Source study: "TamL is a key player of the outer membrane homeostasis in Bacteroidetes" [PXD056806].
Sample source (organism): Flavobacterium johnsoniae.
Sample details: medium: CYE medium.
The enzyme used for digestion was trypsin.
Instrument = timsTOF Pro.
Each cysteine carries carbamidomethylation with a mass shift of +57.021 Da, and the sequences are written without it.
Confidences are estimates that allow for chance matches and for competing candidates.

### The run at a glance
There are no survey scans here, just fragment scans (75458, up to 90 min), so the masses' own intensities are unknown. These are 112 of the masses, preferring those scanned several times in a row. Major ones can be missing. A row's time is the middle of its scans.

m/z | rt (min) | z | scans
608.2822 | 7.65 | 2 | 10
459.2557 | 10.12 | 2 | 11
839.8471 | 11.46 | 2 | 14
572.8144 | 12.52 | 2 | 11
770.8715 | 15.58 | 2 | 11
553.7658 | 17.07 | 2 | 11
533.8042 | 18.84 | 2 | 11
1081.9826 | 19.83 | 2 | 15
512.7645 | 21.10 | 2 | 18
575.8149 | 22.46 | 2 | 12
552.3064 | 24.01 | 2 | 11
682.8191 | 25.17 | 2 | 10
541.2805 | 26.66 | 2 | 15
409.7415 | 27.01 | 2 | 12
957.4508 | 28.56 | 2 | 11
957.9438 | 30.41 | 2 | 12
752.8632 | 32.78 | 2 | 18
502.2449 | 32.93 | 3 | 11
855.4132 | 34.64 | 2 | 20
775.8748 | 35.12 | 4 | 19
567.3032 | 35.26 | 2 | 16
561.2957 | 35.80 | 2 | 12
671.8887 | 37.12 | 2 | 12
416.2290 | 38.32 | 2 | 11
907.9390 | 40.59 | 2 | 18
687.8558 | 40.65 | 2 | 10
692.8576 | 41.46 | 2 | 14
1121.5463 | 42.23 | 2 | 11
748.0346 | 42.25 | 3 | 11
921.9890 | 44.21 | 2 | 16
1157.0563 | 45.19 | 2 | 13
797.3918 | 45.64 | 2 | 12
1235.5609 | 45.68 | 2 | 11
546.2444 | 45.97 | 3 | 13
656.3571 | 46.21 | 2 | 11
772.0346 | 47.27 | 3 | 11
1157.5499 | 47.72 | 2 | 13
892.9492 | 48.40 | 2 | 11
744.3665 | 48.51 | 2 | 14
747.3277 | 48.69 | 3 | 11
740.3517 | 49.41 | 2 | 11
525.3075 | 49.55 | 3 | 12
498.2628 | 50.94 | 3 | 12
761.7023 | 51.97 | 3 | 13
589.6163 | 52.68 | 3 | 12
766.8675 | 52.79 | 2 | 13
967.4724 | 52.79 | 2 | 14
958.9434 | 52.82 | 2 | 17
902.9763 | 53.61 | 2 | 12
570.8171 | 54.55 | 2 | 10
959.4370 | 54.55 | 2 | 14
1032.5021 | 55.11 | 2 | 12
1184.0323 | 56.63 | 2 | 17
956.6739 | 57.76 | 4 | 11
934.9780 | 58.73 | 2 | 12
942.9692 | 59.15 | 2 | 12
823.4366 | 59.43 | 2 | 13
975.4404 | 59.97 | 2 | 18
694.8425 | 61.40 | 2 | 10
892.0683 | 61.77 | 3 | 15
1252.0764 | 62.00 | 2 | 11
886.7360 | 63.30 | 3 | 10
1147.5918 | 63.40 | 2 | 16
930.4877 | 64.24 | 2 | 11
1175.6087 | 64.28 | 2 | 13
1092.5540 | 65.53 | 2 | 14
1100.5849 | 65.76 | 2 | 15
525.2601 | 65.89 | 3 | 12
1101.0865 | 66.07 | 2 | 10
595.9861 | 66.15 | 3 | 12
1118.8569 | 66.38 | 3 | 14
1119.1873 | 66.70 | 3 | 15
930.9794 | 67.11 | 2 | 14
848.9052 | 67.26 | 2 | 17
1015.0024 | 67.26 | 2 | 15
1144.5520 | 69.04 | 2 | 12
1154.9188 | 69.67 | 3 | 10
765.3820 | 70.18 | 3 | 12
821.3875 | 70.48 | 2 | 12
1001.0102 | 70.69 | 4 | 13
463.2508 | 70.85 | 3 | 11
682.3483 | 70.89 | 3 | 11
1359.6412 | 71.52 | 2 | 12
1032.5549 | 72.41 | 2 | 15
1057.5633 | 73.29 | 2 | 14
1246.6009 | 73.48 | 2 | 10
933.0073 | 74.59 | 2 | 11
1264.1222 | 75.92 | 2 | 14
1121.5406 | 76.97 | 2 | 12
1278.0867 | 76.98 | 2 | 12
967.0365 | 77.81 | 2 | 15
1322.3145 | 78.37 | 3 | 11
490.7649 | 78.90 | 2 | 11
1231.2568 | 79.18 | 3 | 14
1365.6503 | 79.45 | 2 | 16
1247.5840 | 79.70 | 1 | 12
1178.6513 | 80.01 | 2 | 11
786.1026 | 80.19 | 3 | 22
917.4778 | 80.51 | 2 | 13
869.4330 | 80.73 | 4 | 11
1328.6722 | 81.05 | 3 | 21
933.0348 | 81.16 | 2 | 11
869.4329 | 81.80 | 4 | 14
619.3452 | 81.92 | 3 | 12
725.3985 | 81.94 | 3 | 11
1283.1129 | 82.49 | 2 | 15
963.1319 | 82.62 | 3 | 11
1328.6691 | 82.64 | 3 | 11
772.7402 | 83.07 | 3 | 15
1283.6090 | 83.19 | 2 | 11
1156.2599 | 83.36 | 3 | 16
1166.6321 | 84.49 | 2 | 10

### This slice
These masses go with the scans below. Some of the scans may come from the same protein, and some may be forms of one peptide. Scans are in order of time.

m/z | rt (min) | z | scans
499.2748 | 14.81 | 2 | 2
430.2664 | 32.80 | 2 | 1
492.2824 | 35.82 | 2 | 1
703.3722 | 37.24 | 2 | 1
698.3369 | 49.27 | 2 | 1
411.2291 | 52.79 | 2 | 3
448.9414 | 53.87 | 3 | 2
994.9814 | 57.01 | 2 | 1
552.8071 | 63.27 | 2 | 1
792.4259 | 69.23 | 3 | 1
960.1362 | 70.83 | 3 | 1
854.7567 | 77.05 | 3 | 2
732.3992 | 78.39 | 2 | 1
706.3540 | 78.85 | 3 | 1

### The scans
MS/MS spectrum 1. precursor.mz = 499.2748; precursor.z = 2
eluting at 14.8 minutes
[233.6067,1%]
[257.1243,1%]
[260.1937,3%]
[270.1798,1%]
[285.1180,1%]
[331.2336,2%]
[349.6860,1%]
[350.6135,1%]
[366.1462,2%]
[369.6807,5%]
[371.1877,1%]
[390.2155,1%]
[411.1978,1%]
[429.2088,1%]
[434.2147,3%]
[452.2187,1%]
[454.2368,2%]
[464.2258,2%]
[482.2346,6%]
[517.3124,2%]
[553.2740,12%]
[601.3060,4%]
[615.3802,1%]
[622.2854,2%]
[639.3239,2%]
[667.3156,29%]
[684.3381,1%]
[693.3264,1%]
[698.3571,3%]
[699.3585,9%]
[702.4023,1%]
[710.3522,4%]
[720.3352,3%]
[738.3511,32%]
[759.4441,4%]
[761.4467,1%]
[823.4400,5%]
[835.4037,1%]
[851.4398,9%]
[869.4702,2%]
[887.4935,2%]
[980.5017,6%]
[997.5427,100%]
Ions assigned: none
Peptide call: not identified

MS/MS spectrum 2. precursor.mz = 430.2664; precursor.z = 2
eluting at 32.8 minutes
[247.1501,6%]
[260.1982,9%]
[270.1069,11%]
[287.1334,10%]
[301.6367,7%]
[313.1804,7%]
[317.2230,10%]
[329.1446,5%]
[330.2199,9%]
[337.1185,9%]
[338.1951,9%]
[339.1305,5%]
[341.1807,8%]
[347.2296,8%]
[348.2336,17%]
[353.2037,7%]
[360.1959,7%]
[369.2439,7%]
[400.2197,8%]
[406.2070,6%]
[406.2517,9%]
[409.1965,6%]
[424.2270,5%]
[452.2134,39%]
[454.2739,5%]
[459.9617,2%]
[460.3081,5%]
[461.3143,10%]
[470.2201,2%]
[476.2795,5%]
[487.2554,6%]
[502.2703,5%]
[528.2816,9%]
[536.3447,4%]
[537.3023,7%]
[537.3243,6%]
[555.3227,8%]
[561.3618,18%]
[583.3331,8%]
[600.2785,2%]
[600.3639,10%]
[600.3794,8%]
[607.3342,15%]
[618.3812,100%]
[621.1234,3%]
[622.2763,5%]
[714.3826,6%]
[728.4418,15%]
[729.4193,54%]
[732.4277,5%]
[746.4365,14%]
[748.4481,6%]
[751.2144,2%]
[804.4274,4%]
Ions assigned:
y2	260.1982
internal-QGT	287.1334
y3	347.2296
b4	400.2197
y4	460.3081
y5	561.3618
y6-H2O	600.3639
y6	618.3812
y7-H2O	728.4418
y7-NH3	729.4193
y7	746.4365
Peptide call: IQGTLSLK
Confidence: 99%
Runners-up: -
Protein: Lipid/polyisoprenoid-binding YceI-like domain-containing protein (SAMN05444388_101125, A0A1M5FVG6)

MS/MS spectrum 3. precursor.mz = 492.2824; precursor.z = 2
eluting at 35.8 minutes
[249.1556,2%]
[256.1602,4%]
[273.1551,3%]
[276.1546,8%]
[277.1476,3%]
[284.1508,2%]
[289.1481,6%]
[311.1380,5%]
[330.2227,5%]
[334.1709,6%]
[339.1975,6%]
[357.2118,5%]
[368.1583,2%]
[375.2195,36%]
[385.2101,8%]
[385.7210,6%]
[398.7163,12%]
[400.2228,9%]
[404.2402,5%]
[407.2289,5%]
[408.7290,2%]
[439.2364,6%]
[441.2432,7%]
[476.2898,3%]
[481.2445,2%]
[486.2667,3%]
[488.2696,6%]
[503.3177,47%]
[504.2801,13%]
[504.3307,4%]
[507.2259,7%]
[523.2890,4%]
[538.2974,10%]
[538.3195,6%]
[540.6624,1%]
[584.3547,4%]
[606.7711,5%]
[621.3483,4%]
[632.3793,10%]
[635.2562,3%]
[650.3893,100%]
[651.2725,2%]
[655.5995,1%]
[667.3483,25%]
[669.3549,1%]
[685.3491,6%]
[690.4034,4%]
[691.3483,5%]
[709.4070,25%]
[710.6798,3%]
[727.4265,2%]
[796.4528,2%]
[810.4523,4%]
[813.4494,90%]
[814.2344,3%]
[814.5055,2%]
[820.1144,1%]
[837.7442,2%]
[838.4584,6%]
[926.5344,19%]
Ions assigned:
y2	276.1546
internal-YF	311.1380
y3-H2O	357.2118
y3	375.2195
y6-NH3^2	398.7163
y6^2	407.2289
internal-YFK	439.2364
b4	481.2445
y4	503.3177
internal-FKVE	504.2801
y5-H2O	632.3793
y5	650.3893
b6-H2O	690.4034
y6	813.4494
y7	926.5344
Peptide call: GLYFKVEK
Confidence: 99%
Runners-up: -
Protein: Hypothetical lipoprotein (Fjoh_0823, A5FLQ8)

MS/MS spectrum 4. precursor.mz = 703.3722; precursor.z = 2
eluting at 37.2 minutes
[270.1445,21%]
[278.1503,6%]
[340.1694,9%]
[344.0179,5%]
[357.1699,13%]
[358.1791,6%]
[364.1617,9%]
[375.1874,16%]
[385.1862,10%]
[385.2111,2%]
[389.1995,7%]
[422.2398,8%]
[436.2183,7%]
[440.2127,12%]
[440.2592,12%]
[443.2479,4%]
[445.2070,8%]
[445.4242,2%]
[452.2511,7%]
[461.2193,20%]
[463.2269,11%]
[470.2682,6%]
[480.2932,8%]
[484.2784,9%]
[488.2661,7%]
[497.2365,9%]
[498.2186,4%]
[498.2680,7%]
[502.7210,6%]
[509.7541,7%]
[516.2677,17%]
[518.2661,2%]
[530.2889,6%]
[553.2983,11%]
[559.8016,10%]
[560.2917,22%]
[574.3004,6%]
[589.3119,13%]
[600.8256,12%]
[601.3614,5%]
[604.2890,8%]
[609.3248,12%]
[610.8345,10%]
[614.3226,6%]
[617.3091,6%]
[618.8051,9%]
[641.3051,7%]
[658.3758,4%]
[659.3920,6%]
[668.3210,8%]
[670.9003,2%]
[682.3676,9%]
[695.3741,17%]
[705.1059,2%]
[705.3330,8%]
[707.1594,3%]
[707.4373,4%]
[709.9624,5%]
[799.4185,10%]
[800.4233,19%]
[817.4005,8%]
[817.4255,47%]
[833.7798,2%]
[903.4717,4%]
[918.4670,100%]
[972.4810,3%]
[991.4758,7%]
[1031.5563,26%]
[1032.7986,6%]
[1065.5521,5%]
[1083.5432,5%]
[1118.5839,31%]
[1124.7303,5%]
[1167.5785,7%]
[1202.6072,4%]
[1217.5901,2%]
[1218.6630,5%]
Ions assigned:
b3-H2O	270.1445
b4-H2O	357.1699
y3	364.1617
b4	375.1874
internal-ITDI	443.2479
y4	461.2193
b5-H2O	470.2682
b5	488.2661
y10^2	559.8016
b6	589.3119
y11-NH3^2	600.8256
y11^2	609.3248
b8-H2O	799.4185
b8	817.4255
y8	918.4670
y9	1031.5563
y10	1118.5839
b11	1202.6072
Peptide call: STVSITDIKPCGK
Confidence: 99%
Runners-up: -
Protein: Lipid/polyisoprenoid-binding YceI-like domain-containing protein (SAMN05444388_101125, A0A1M5FVG6)

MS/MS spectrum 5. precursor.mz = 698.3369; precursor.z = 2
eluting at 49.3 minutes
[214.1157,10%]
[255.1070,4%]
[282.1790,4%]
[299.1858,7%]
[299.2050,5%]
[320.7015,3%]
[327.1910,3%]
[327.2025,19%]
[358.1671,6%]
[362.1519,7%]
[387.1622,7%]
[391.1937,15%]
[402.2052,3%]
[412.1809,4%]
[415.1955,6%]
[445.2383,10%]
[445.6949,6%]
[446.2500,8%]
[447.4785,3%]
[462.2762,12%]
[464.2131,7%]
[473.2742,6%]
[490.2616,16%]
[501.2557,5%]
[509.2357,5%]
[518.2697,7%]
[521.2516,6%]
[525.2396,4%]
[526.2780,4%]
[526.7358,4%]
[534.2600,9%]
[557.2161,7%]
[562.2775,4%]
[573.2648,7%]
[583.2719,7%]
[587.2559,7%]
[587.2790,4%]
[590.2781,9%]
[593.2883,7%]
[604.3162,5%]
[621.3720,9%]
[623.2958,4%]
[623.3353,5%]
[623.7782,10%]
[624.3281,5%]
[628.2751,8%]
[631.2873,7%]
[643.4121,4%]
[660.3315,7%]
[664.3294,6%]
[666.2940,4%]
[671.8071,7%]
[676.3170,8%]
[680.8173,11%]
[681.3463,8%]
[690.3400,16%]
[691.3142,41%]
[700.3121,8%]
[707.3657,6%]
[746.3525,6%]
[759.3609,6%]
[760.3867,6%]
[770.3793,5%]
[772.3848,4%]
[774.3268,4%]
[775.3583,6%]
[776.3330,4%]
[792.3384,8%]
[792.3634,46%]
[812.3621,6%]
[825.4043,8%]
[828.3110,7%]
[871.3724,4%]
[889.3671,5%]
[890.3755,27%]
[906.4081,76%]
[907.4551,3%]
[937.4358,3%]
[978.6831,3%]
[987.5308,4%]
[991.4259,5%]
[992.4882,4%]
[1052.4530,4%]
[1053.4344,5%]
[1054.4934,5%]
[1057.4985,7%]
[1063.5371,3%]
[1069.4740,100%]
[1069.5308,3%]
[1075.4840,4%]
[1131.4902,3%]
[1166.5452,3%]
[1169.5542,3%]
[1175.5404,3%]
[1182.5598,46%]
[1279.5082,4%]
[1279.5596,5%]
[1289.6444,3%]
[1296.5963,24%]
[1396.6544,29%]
Ions assigned:
b2	214.1157
a3	299.2050
b3	327.2025
y8-NH3^2	526.7358
y9-NH3^2	583.2719
y6	775.3583
b7	825.4043
y8-NH3	1052.4530
y8	1069.4740
y9	1182.5598
y10-NH3	1279.5596
y10	1296.5963
Peptide call: VNLM[+15.9949]FFGNFYK
Confidence: 75%
Runners-up: something unlisted 25%
Protein: HD domain-containing protein (SAMN05444388_102504, A0A1M5JFB9), if the peptide is right

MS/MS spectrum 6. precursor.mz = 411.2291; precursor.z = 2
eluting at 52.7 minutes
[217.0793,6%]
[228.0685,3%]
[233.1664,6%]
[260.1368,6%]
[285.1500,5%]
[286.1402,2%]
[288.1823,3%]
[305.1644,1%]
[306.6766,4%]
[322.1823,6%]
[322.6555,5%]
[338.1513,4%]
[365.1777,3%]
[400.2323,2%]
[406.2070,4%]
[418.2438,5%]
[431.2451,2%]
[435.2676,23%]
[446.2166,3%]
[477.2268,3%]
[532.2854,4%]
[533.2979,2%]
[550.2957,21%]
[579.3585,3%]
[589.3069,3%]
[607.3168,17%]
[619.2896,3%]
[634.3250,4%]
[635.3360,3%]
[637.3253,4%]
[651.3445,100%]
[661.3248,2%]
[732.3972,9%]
Ions assigned:
b3	286.1402
y2-NH3	305.1644
y2	322.1823
y3-NH3	418.2438
y3	435.2676
y5-NH3	634.3250
y5	651.3445
Peptide call: GIDTLFR
Confidence: 95%
Runners-up: -
Protein: HD domain-containing protein (SAMN05444388_102504, A0A1M5JFB9)

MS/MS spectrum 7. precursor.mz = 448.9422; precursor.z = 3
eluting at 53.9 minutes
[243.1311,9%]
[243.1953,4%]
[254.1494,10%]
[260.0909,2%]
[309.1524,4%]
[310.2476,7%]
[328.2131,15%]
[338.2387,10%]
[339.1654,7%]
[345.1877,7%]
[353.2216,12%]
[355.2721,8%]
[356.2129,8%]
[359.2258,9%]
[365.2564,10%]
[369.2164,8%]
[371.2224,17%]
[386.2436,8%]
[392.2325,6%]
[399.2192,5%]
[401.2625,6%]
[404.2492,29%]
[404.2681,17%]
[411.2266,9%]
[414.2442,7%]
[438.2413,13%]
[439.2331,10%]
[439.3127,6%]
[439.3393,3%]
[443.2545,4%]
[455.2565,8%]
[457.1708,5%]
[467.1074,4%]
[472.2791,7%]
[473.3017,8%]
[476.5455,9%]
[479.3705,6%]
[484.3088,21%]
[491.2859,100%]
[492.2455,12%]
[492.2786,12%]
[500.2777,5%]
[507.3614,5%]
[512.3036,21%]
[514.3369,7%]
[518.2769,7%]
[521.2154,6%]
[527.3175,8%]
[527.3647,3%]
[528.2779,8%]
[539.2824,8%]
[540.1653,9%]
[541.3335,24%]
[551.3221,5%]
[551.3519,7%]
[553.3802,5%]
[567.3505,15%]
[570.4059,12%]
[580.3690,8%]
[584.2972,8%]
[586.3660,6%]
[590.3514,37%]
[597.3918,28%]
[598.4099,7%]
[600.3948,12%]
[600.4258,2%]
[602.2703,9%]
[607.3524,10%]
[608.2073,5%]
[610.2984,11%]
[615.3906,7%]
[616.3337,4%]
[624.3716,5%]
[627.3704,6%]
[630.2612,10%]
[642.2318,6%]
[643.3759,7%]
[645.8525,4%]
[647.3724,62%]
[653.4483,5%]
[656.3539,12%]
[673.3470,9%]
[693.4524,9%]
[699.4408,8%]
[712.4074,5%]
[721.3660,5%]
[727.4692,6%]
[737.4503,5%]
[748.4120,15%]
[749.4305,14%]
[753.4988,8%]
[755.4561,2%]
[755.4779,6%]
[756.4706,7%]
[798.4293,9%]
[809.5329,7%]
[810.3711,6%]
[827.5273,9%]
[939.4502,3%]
Ions assigned:
b3-NH3	338.2387
b3	355.2721
y4-H2O	386.2436
y4	404.2492
b4	484.3088
y5	491.2859
b5-NH3	580.3690
y6	590.3514
b5	597.3918
y12-H2O^2	607.3524
y7	647.3724
a7	727.4692
b7-H2O	737.4503
y8	748.4120
b7	755.4561
Peptide call: IKIEITGVSTVGK
Confidence: 99%
Runners-up: -
Protein: Lipid/polyisoprenoid-binding YceI-like domain-containing protein (SAMN05444388_101125, A0A1M5FVG6)

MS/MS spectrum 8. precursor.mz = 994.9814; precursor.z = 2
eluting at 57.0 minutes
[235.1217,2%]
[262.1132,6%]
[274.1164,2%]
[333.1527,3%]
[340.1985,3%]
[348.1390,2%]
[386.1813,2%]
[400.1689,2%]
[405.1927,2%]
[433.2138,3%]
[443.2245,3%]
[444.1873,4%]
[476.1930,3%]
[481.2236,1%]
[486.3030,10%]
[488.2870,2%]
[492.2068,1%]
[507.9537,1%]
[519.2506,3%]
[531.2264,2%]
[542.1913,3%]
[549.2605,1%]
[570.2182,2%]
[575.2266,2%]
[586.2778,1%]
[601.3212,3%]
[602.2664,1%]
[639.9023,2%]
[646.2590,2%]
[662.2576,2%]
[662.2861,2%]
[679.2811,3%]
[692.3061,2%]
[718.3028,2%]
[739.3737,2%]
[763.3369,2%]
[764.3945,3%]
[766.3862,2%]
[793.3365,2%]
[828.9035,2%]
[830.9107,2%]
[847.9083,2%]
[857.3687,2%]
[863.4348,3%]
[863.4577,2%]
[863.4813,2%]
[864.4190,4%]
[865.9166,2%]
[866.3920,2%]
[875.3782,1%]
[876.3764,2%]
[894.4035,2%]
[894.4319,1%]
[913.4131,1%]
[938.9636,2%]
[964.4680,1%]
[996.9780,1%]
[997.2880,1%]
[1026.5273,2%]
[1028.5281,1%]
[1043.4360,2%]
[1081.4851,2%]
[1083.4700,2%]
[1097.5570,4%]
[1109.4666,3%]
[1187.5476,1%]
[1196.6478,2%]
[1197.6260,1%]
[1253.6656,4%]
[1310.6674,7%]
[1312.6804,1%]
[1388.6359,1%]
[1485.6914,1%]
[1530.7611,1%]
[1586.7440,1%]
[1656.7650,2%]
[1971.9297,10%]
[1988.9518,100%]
Ions assigned:
b3	333.1527
internal-PNK	340.1985
b4-H2O	386.1813
b5-NH3	444.1873
y4	486.3030
b6-NH3	575.2266
y5	601.3212
b7-NH3	662.2576
b7	679.2811
b8-H2O	718.3028
y6	764.3945
b9	793.3365
y16^2	828.9035
y7	863.4577
y17^2	864.4190
b10-NH3	875.3782
b18-NH3^2	913.4131
y8	1026.5273
y9	1097.5570
b12-NH3	1109.4666
y10	1196.6478
y11	1253.6656
y12	1310.6674
b14	1388.6359
prec	1988.9518
Peptide call: NFAAGMSGGVAYVYDPNKK
Confidence: 99%
Runners-up: -
Protein: Glutamate synthase [NADPH] large chain (SAMN05444388_106100, A0A1M5PZL2)

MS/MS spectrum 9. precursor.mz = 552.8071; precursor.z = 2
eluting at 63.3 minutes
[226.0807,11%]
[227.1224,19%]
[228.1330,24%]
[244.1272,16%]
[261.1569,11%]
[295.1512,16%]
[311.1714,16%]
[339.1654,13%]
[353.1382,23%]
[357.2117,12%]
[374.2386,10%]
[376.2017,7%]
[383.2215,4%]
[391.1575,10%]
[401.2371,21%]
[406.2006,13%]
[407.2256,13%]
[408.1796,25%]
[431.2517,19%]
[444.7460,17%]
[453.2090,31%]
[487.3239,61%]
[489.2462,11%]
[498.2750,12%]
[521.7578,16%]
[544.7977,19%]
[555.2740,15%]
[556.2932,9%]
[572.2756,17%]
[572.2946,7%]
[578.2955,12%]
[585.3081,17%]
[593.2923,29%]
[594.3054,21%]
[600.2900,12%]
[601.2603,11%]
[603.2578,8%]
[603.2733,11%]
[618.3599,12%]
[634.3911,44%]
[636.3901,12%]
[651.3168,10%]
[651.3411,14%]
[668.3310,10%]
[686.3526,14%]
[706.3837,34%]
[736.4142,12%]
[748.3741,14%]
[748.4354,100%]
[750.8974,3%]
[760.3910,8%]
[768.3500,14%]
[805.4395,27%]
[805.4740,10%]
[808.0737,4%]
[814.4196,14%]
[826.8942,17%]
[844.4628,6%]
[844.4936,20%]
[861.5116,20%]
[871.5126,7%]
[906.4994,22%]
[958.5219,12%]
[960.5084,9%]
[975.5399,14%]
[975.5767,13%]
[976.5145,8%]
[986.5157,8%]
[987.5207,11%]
Ions assigned:
b2-H2O	226.0807
y2-NH3	244.1272
y2	261.1569
b3-H2O	339.1654
y3-NH3	357.2117
y3	374.2386
b4-H2O	453.2090
y4	487.3239
internal-NLNF	489.2462
b5-NH3	601.2603
y5	634.3911
y6	748.4354
b7	844.4628
y7-NH3	844.4936
y7	861.5116
y8-NH3	958.5219
y8	975.5767
Peptide call: ENLNFLLNK
Confidence: 99%
Runners-up: -
Protein: HD domain-containing protein (SAMN05444388_102504, A0A1M5JFB9)

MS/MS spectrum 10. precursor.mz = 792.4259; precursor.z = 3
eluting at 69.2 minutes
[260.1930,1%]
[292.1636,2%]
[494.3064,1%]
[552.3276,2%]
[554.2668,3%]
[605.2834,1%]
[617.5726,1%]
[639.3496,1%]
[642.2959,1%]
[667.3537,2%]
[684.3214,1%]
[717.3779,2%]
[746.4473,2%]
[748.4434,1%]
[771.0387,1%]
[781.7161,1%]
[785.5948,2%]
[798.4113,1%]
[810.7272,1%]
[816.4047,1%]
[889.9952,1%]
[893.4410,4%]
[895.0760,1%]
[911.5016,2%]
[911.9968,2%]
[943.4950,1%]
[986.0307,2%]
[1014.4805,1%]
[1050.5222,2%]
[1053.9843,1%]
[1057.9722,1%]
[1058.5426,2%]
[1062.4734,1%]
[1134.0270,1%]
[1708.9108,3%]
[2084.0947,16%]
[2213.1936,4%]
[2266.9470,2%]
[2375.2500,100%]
Ions assigned:
y2	260.1930
b2	292.1636
y9^2	494.3064
b4	554.2668
a5	639.3496
b5	667.3537
y7	746.4473
y14^2	798.4113
y16^2	911.5016
y16^2 13C	911.9968
b7	943.4950
b18^2	1058.5426
y15	1708.9108
y18	2084.0947
prec	2375.2500
Peptide call: YKDFILYNTDDKIQGTLSLK
Confidence: 90%
Runners-up: -
Protein: Lipid/polyisoprenoid-binding YceI-like domain-containing protein (SAMN05444388_101125, A0A1M5FVG6)

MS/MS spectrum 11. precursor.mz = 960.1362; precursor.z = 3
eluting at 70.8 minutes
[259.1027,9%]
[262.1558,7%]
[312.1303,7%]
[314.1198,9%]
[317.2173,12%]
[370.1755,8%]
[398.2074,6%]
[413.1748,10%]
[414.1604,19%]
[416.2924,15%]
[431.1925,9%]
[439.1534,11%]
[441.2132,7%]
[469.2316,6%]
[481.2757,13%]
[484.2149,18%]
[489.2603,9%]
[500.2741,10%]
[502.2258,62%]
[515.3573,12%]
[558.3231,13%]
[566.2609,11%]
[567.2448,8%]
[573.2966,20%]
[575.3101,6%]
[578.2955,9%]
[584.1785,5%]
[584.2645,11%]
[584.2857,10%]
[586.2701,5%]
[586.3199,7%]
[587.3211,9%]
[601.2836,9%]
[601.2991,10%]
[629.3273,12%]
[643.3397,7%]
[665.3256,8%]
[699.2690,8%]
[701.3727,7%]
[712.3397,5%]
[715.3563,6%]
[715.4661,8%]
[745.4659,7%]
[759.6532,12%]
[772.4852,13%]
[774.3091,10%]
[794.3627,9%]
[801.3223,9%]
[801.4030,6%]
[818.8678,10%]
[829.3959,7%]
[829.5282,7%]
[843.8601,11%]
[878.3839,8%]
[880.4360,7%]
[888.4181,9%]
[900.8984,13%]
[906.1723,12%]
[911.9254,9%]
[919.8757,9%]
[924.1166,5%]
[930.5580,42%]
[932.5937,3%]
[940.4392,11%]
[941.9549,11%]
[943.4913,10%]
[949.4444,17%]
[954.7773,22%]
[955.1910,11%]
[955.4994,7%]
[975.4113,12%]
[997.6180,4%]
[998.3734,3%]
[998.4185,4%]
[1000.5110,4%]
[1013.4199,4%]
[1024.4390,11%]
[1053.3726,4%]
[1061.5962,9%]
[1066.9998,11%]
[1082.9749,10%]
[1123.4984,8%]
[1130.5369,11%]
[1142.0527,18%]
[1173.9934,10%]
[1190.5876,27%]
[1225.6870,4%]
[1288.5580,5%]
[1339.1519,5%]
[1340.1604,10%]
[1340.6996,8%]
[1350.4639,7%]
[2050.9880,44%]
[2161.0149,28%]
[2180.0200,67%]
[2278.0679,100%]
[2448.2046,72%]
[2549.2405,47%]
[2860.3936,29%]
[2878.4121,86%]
Ions assigned:
b3	259.1027
b4-H2O	312.1303
y3	317.2173
b5-H2O	413.1748
b5-NH3	414.1604
y4	416.2924
b5	431.1925
b6-H2O	484.2149
b6	502.2258
y5	515.3573
a7	573.2966
b7-NH3	584.2645
b7	601.2991
y7	715.4661
y8	772.4852
b17-H2O^2	818.8678
b9	829.3959
y9	829.5282
y17^2	911.9254
y10	930.5580
y18^2	940.4392
y11	1061.5962
y22-H2O^2	1130.5369
b24-NH3^2	1173.9934
y27^2	1339.1519
y21-H2O	2161.0149
y22	2278.0679
y24	2448.2046
y25	2549.2405
Peptide call: NSGATAVVEGIGDHGCEYMTGGTVVVLGK
Confidence: 90%
Runners-up: -
Protein: Glutamate synthase [NADPH] large chain (SAMN05444388_106100, A0A1M5PZL2)

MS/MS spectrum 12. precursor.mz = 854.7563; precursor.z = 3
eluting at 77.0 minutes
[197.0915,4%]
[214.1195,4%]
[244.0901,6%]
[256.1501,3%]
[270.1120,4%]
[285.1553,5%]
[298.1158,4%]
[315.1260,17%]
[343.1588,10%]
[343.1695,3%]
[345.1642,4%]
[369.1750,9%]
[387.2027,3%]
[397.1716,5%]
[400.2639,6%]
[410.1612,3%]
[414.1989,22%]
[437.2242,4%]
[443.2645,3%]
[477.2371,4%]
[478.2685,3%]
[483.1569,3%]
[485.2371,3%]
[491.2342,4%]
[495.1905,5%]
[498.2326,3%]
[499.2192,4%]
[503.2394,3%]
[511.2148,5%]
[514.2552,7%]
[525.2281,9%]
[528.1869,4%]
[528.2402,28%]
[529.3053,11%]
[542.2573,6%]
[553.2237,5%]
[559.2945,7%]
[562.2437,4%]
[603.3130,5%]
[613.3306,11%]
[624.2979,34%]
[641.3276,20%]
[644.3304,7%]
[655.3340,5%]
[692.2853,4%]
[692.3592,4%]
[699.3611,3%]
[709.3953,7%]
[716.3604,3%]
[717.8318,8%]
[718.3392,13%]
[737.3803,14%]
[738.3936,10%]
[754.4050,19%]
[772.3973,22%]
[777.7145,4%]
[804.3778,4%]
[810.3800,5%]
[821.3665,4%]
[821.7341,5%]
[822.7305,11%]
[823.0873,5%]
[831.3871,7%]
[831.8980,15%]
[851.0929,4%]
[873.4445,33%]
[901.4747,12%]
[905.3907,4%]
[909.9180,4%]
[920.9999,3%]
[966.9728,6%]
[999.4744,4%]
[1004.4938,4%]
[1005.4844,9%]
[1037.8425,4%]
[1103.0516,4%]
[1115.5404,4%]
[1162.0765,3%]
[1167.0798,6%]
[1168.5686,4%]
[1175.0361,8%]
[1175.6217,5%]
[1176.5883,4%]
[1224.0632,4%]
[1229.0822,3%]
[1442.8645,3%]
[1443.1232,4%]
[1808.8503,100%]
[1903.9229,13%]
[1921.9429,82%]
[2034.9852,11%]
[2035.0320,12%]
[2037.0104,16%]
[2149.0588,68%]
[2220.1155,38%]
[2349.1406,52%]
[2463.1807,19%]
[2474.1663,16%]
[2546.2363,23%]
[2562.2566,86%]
Ions assigned:
b2-NH3	197.0915
b2	214.1195
y4-H2O^2	256.1501
b3	343.1588
b4-NH3	397.1716
y3	400.2639
b4	414.1989
y8^2	437.2242
b5-NH3	511.2148
b5	528.2402
y4	529.3053
y10^2	559.2945
a6	613.3306
b6-NH3	624.2979
b6	641.3276
y5	644.3304
y13^2	717.8318
y13^2 13C	718.3392
b7-NH3	737.3803
b7	754.4050
y7	772.3973
y22^3	821.7341
y15^2	831.3871
y8	873.4445
b8	901.4747
y9	1004.4938
y16	1808.8503
y17-H2O	1903.9229
y17	1921.9429
y18	2035.0320
y19	2149.0588
y20	2220.1155
y21	2349.1406
y22	2463.1807
prec	2562.2566
Peptide call: VNEANLIFNIDSDLMTGADEPKR
Confidence: 99%
Runners-up: -
Protein: Hypothetical lipoprotein (Fjoh_0823, A5FLQ8)

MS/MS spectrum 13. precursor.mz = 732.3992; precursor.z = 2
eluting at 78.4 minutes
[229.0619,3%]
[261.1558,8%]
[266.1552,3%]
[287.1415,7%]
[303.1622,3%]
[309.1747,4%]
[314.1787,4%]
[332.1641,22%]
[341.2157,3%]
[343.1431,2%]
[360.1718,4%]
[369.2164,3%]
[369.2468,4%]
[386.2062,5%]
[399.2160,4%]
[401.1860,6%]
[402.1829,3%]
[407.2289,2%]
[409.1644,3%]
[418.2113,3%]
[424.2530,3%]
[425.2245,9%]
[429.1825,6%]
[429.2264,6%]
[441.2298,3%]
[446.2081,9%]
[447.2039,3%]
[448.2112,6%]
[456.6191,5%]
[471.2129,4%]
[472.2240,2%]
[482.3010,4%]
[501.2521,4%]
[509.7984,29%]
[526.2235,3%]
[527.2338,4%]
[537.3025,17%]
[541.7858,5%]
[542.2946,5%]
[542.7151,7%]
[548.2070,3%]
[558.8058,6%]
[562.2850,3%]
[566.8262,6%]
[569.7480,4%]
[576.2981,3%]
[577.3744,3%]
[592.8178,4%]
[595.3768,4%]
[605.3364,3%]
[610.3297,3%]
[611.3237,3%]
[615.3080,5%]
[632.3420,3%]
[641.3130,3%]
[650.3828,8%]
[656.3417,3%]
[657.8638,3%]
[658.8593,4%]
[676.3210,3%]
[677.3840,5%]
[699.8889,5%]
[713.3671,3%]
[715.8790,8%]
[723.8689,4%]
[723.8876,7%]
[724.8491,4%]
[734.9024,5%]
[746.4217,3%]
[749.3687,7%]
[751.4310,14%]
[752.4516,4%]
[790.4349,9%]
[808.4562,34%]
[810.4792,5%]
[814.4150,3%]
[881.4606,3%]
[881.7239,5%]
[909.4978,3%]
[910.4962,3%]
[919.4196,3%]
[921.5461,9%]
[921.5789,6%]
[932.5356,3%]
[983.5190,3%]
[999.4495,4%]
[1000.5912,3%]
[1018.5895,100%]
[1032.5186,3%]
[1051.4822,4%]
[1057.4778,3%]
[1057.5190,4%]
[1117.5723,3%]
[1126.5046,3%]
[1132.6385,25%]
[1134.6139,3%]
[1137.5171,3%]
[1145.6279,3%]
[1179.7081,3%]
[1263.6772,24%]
Ions assigned:
y3	261.1558
b3	332.1641
internal-MNP	343.1431
internal-PLGT	369.2164
a4	418.2113
b4-NH3	429.1825
b4	446.2081
internal-PLGTI	482.3010
y10^2	509.7984
b5-NH3	526.2235
y5	537.3025
y11^2	566.8262
y12^2	632.3420
y6	650.3828
b6	656.3417
b7	713.3671
prec-NH3^2	723.8876
y7	751.4310
y8-H2O	790.4349
y8	808.4562
b8	814.4150
b9-H2O	909.4978
b9-H2O 13C	910.4962
y9	921.5461
y10-H2O	1000.5912
y10	1018.5895
y11	1132.6385
y12	1263.6772
Peptide call: SIMNPLGTILYGGK
Confidence: 99%
Runners-up: -
Protein: Hypothetical lipoprotein (Fjoh_0823, A5FLQ8)

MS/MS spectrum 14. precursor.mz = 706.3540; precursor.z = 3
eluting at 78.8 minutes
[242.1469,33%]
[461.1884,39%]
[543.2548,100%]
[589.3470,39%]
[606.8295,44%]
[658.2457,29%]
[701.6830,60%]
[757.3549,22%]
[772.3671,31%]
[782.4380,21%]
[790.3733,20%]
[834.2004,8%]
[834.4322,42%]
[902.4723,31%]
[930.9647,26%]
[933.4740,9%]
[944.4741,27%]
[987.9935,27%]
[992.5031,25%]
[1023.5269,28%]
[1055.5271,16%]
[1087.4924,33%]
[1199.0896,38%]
Ions assigned:
b11^2	543.2548
y5	589.3470
b7	658.2457
y7	834.4322
y18^2	987.9935
y19^2	1023.5269
Peptide call: AADGNNDKLEGVVNMLIGMR
Confidence: 90%
Runners-up: -
Protein: Cysteine--tRNA ligase (cysS, A5FHM5)

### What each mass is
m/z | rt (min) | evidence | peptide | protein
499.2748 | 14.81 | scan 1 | not assigned | -
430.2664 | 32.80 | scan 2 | IQGTLSLK | Lipid/polyisoprenoid-binding YceI-like domain-containing protein (A0A1M5FVG6)
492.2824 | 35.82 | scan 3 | GLYFKVEK | Hypothetical lipoprotein (A5FLQ8)
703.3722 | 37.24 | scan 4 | STVSITDIKPCGK | Lipid/polyisoprenoid-binding YceI-like domain-containing protein (A0A1M5FVG6)
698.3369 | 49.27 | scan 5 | VNLM[+15.9949]FFGNFYK (uncertain) | HD domain-containing protein (A0A1M5JFB9), if the peptide is right
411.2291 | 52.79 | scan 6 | GIDTLFR | HD domain-containing protein (A0A1M5JFB9)
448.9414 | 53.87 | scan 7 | IKIEITGVSTVGK | Lipid/polyisoprenoid-binding YceI-like domain-containing protein (A0A1M5FVG6)
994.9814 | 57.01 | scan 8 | NFAAGMSGGVAYVYDPNKK | Glutamate synthase [NADPH] large chain (A0A1M5PZL2)
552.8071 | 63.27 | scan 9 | ENLNFLLNK | HD domain-containing protein (A0A1M5JFB9)
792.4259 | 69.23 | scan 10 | YKDFILYNTDDKIQGTLSLK | Lipid/polyisoprenoid-binding YceI-like domain-containing protein (A0A1M5FVG6)
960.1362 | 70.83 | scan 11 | NSGATAVVEGIGDHGCEYMTGGTVVVLGK | Glutamate synthase [NADPH] large chain (A0A1M5PZL2)
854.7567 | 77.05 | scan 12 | VNEANLIFNIDSDLMTGADEPKR | Hypothetical lipoprotein (A5FLQ8)
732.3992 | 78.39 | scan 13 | SIMNPLGTILYGGK | Hypothetical lipoprotein (A5FLQ8)
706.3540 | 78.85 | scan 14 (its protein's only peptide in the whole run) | AADGNNDKLEGVVNMLIGMR | cysS (rests on one peptide)

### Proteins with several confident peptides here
- Scans 2, 4, 7 and 10: 4 peptides of Lipid/polyisoprenoid-binding YceI-like domain-containing protein (SAMN05444388_101125, A0A1M5FVG6). These scans cover residues 37-49, 104-116 and 133-152 of its 183 residues.
- Scans 3, 12 and 13: 3 peptides of Hypothetical lipoprotein (Fjoh_0823, A5FLQ8). These scans cover residues 255-262, 377-399 and 506-519 of its 538 residues.
- Scans 6 and 9: 2 peptides of HD domain-containing protein (SAMN05444388_102504, A0A1M5JFB9). These scans cover residues 159-167 and 220-226 of its 391 residues. Scan 5 may belong here too.
- Scans 8 and 11: 2 peptides of Glutamate synthase [NADPH] large chain (SAMN05444388_106100, A0A1M5PZL2). These scans cover residues 1388-1416 and 1420-1438 of its 1519 residues.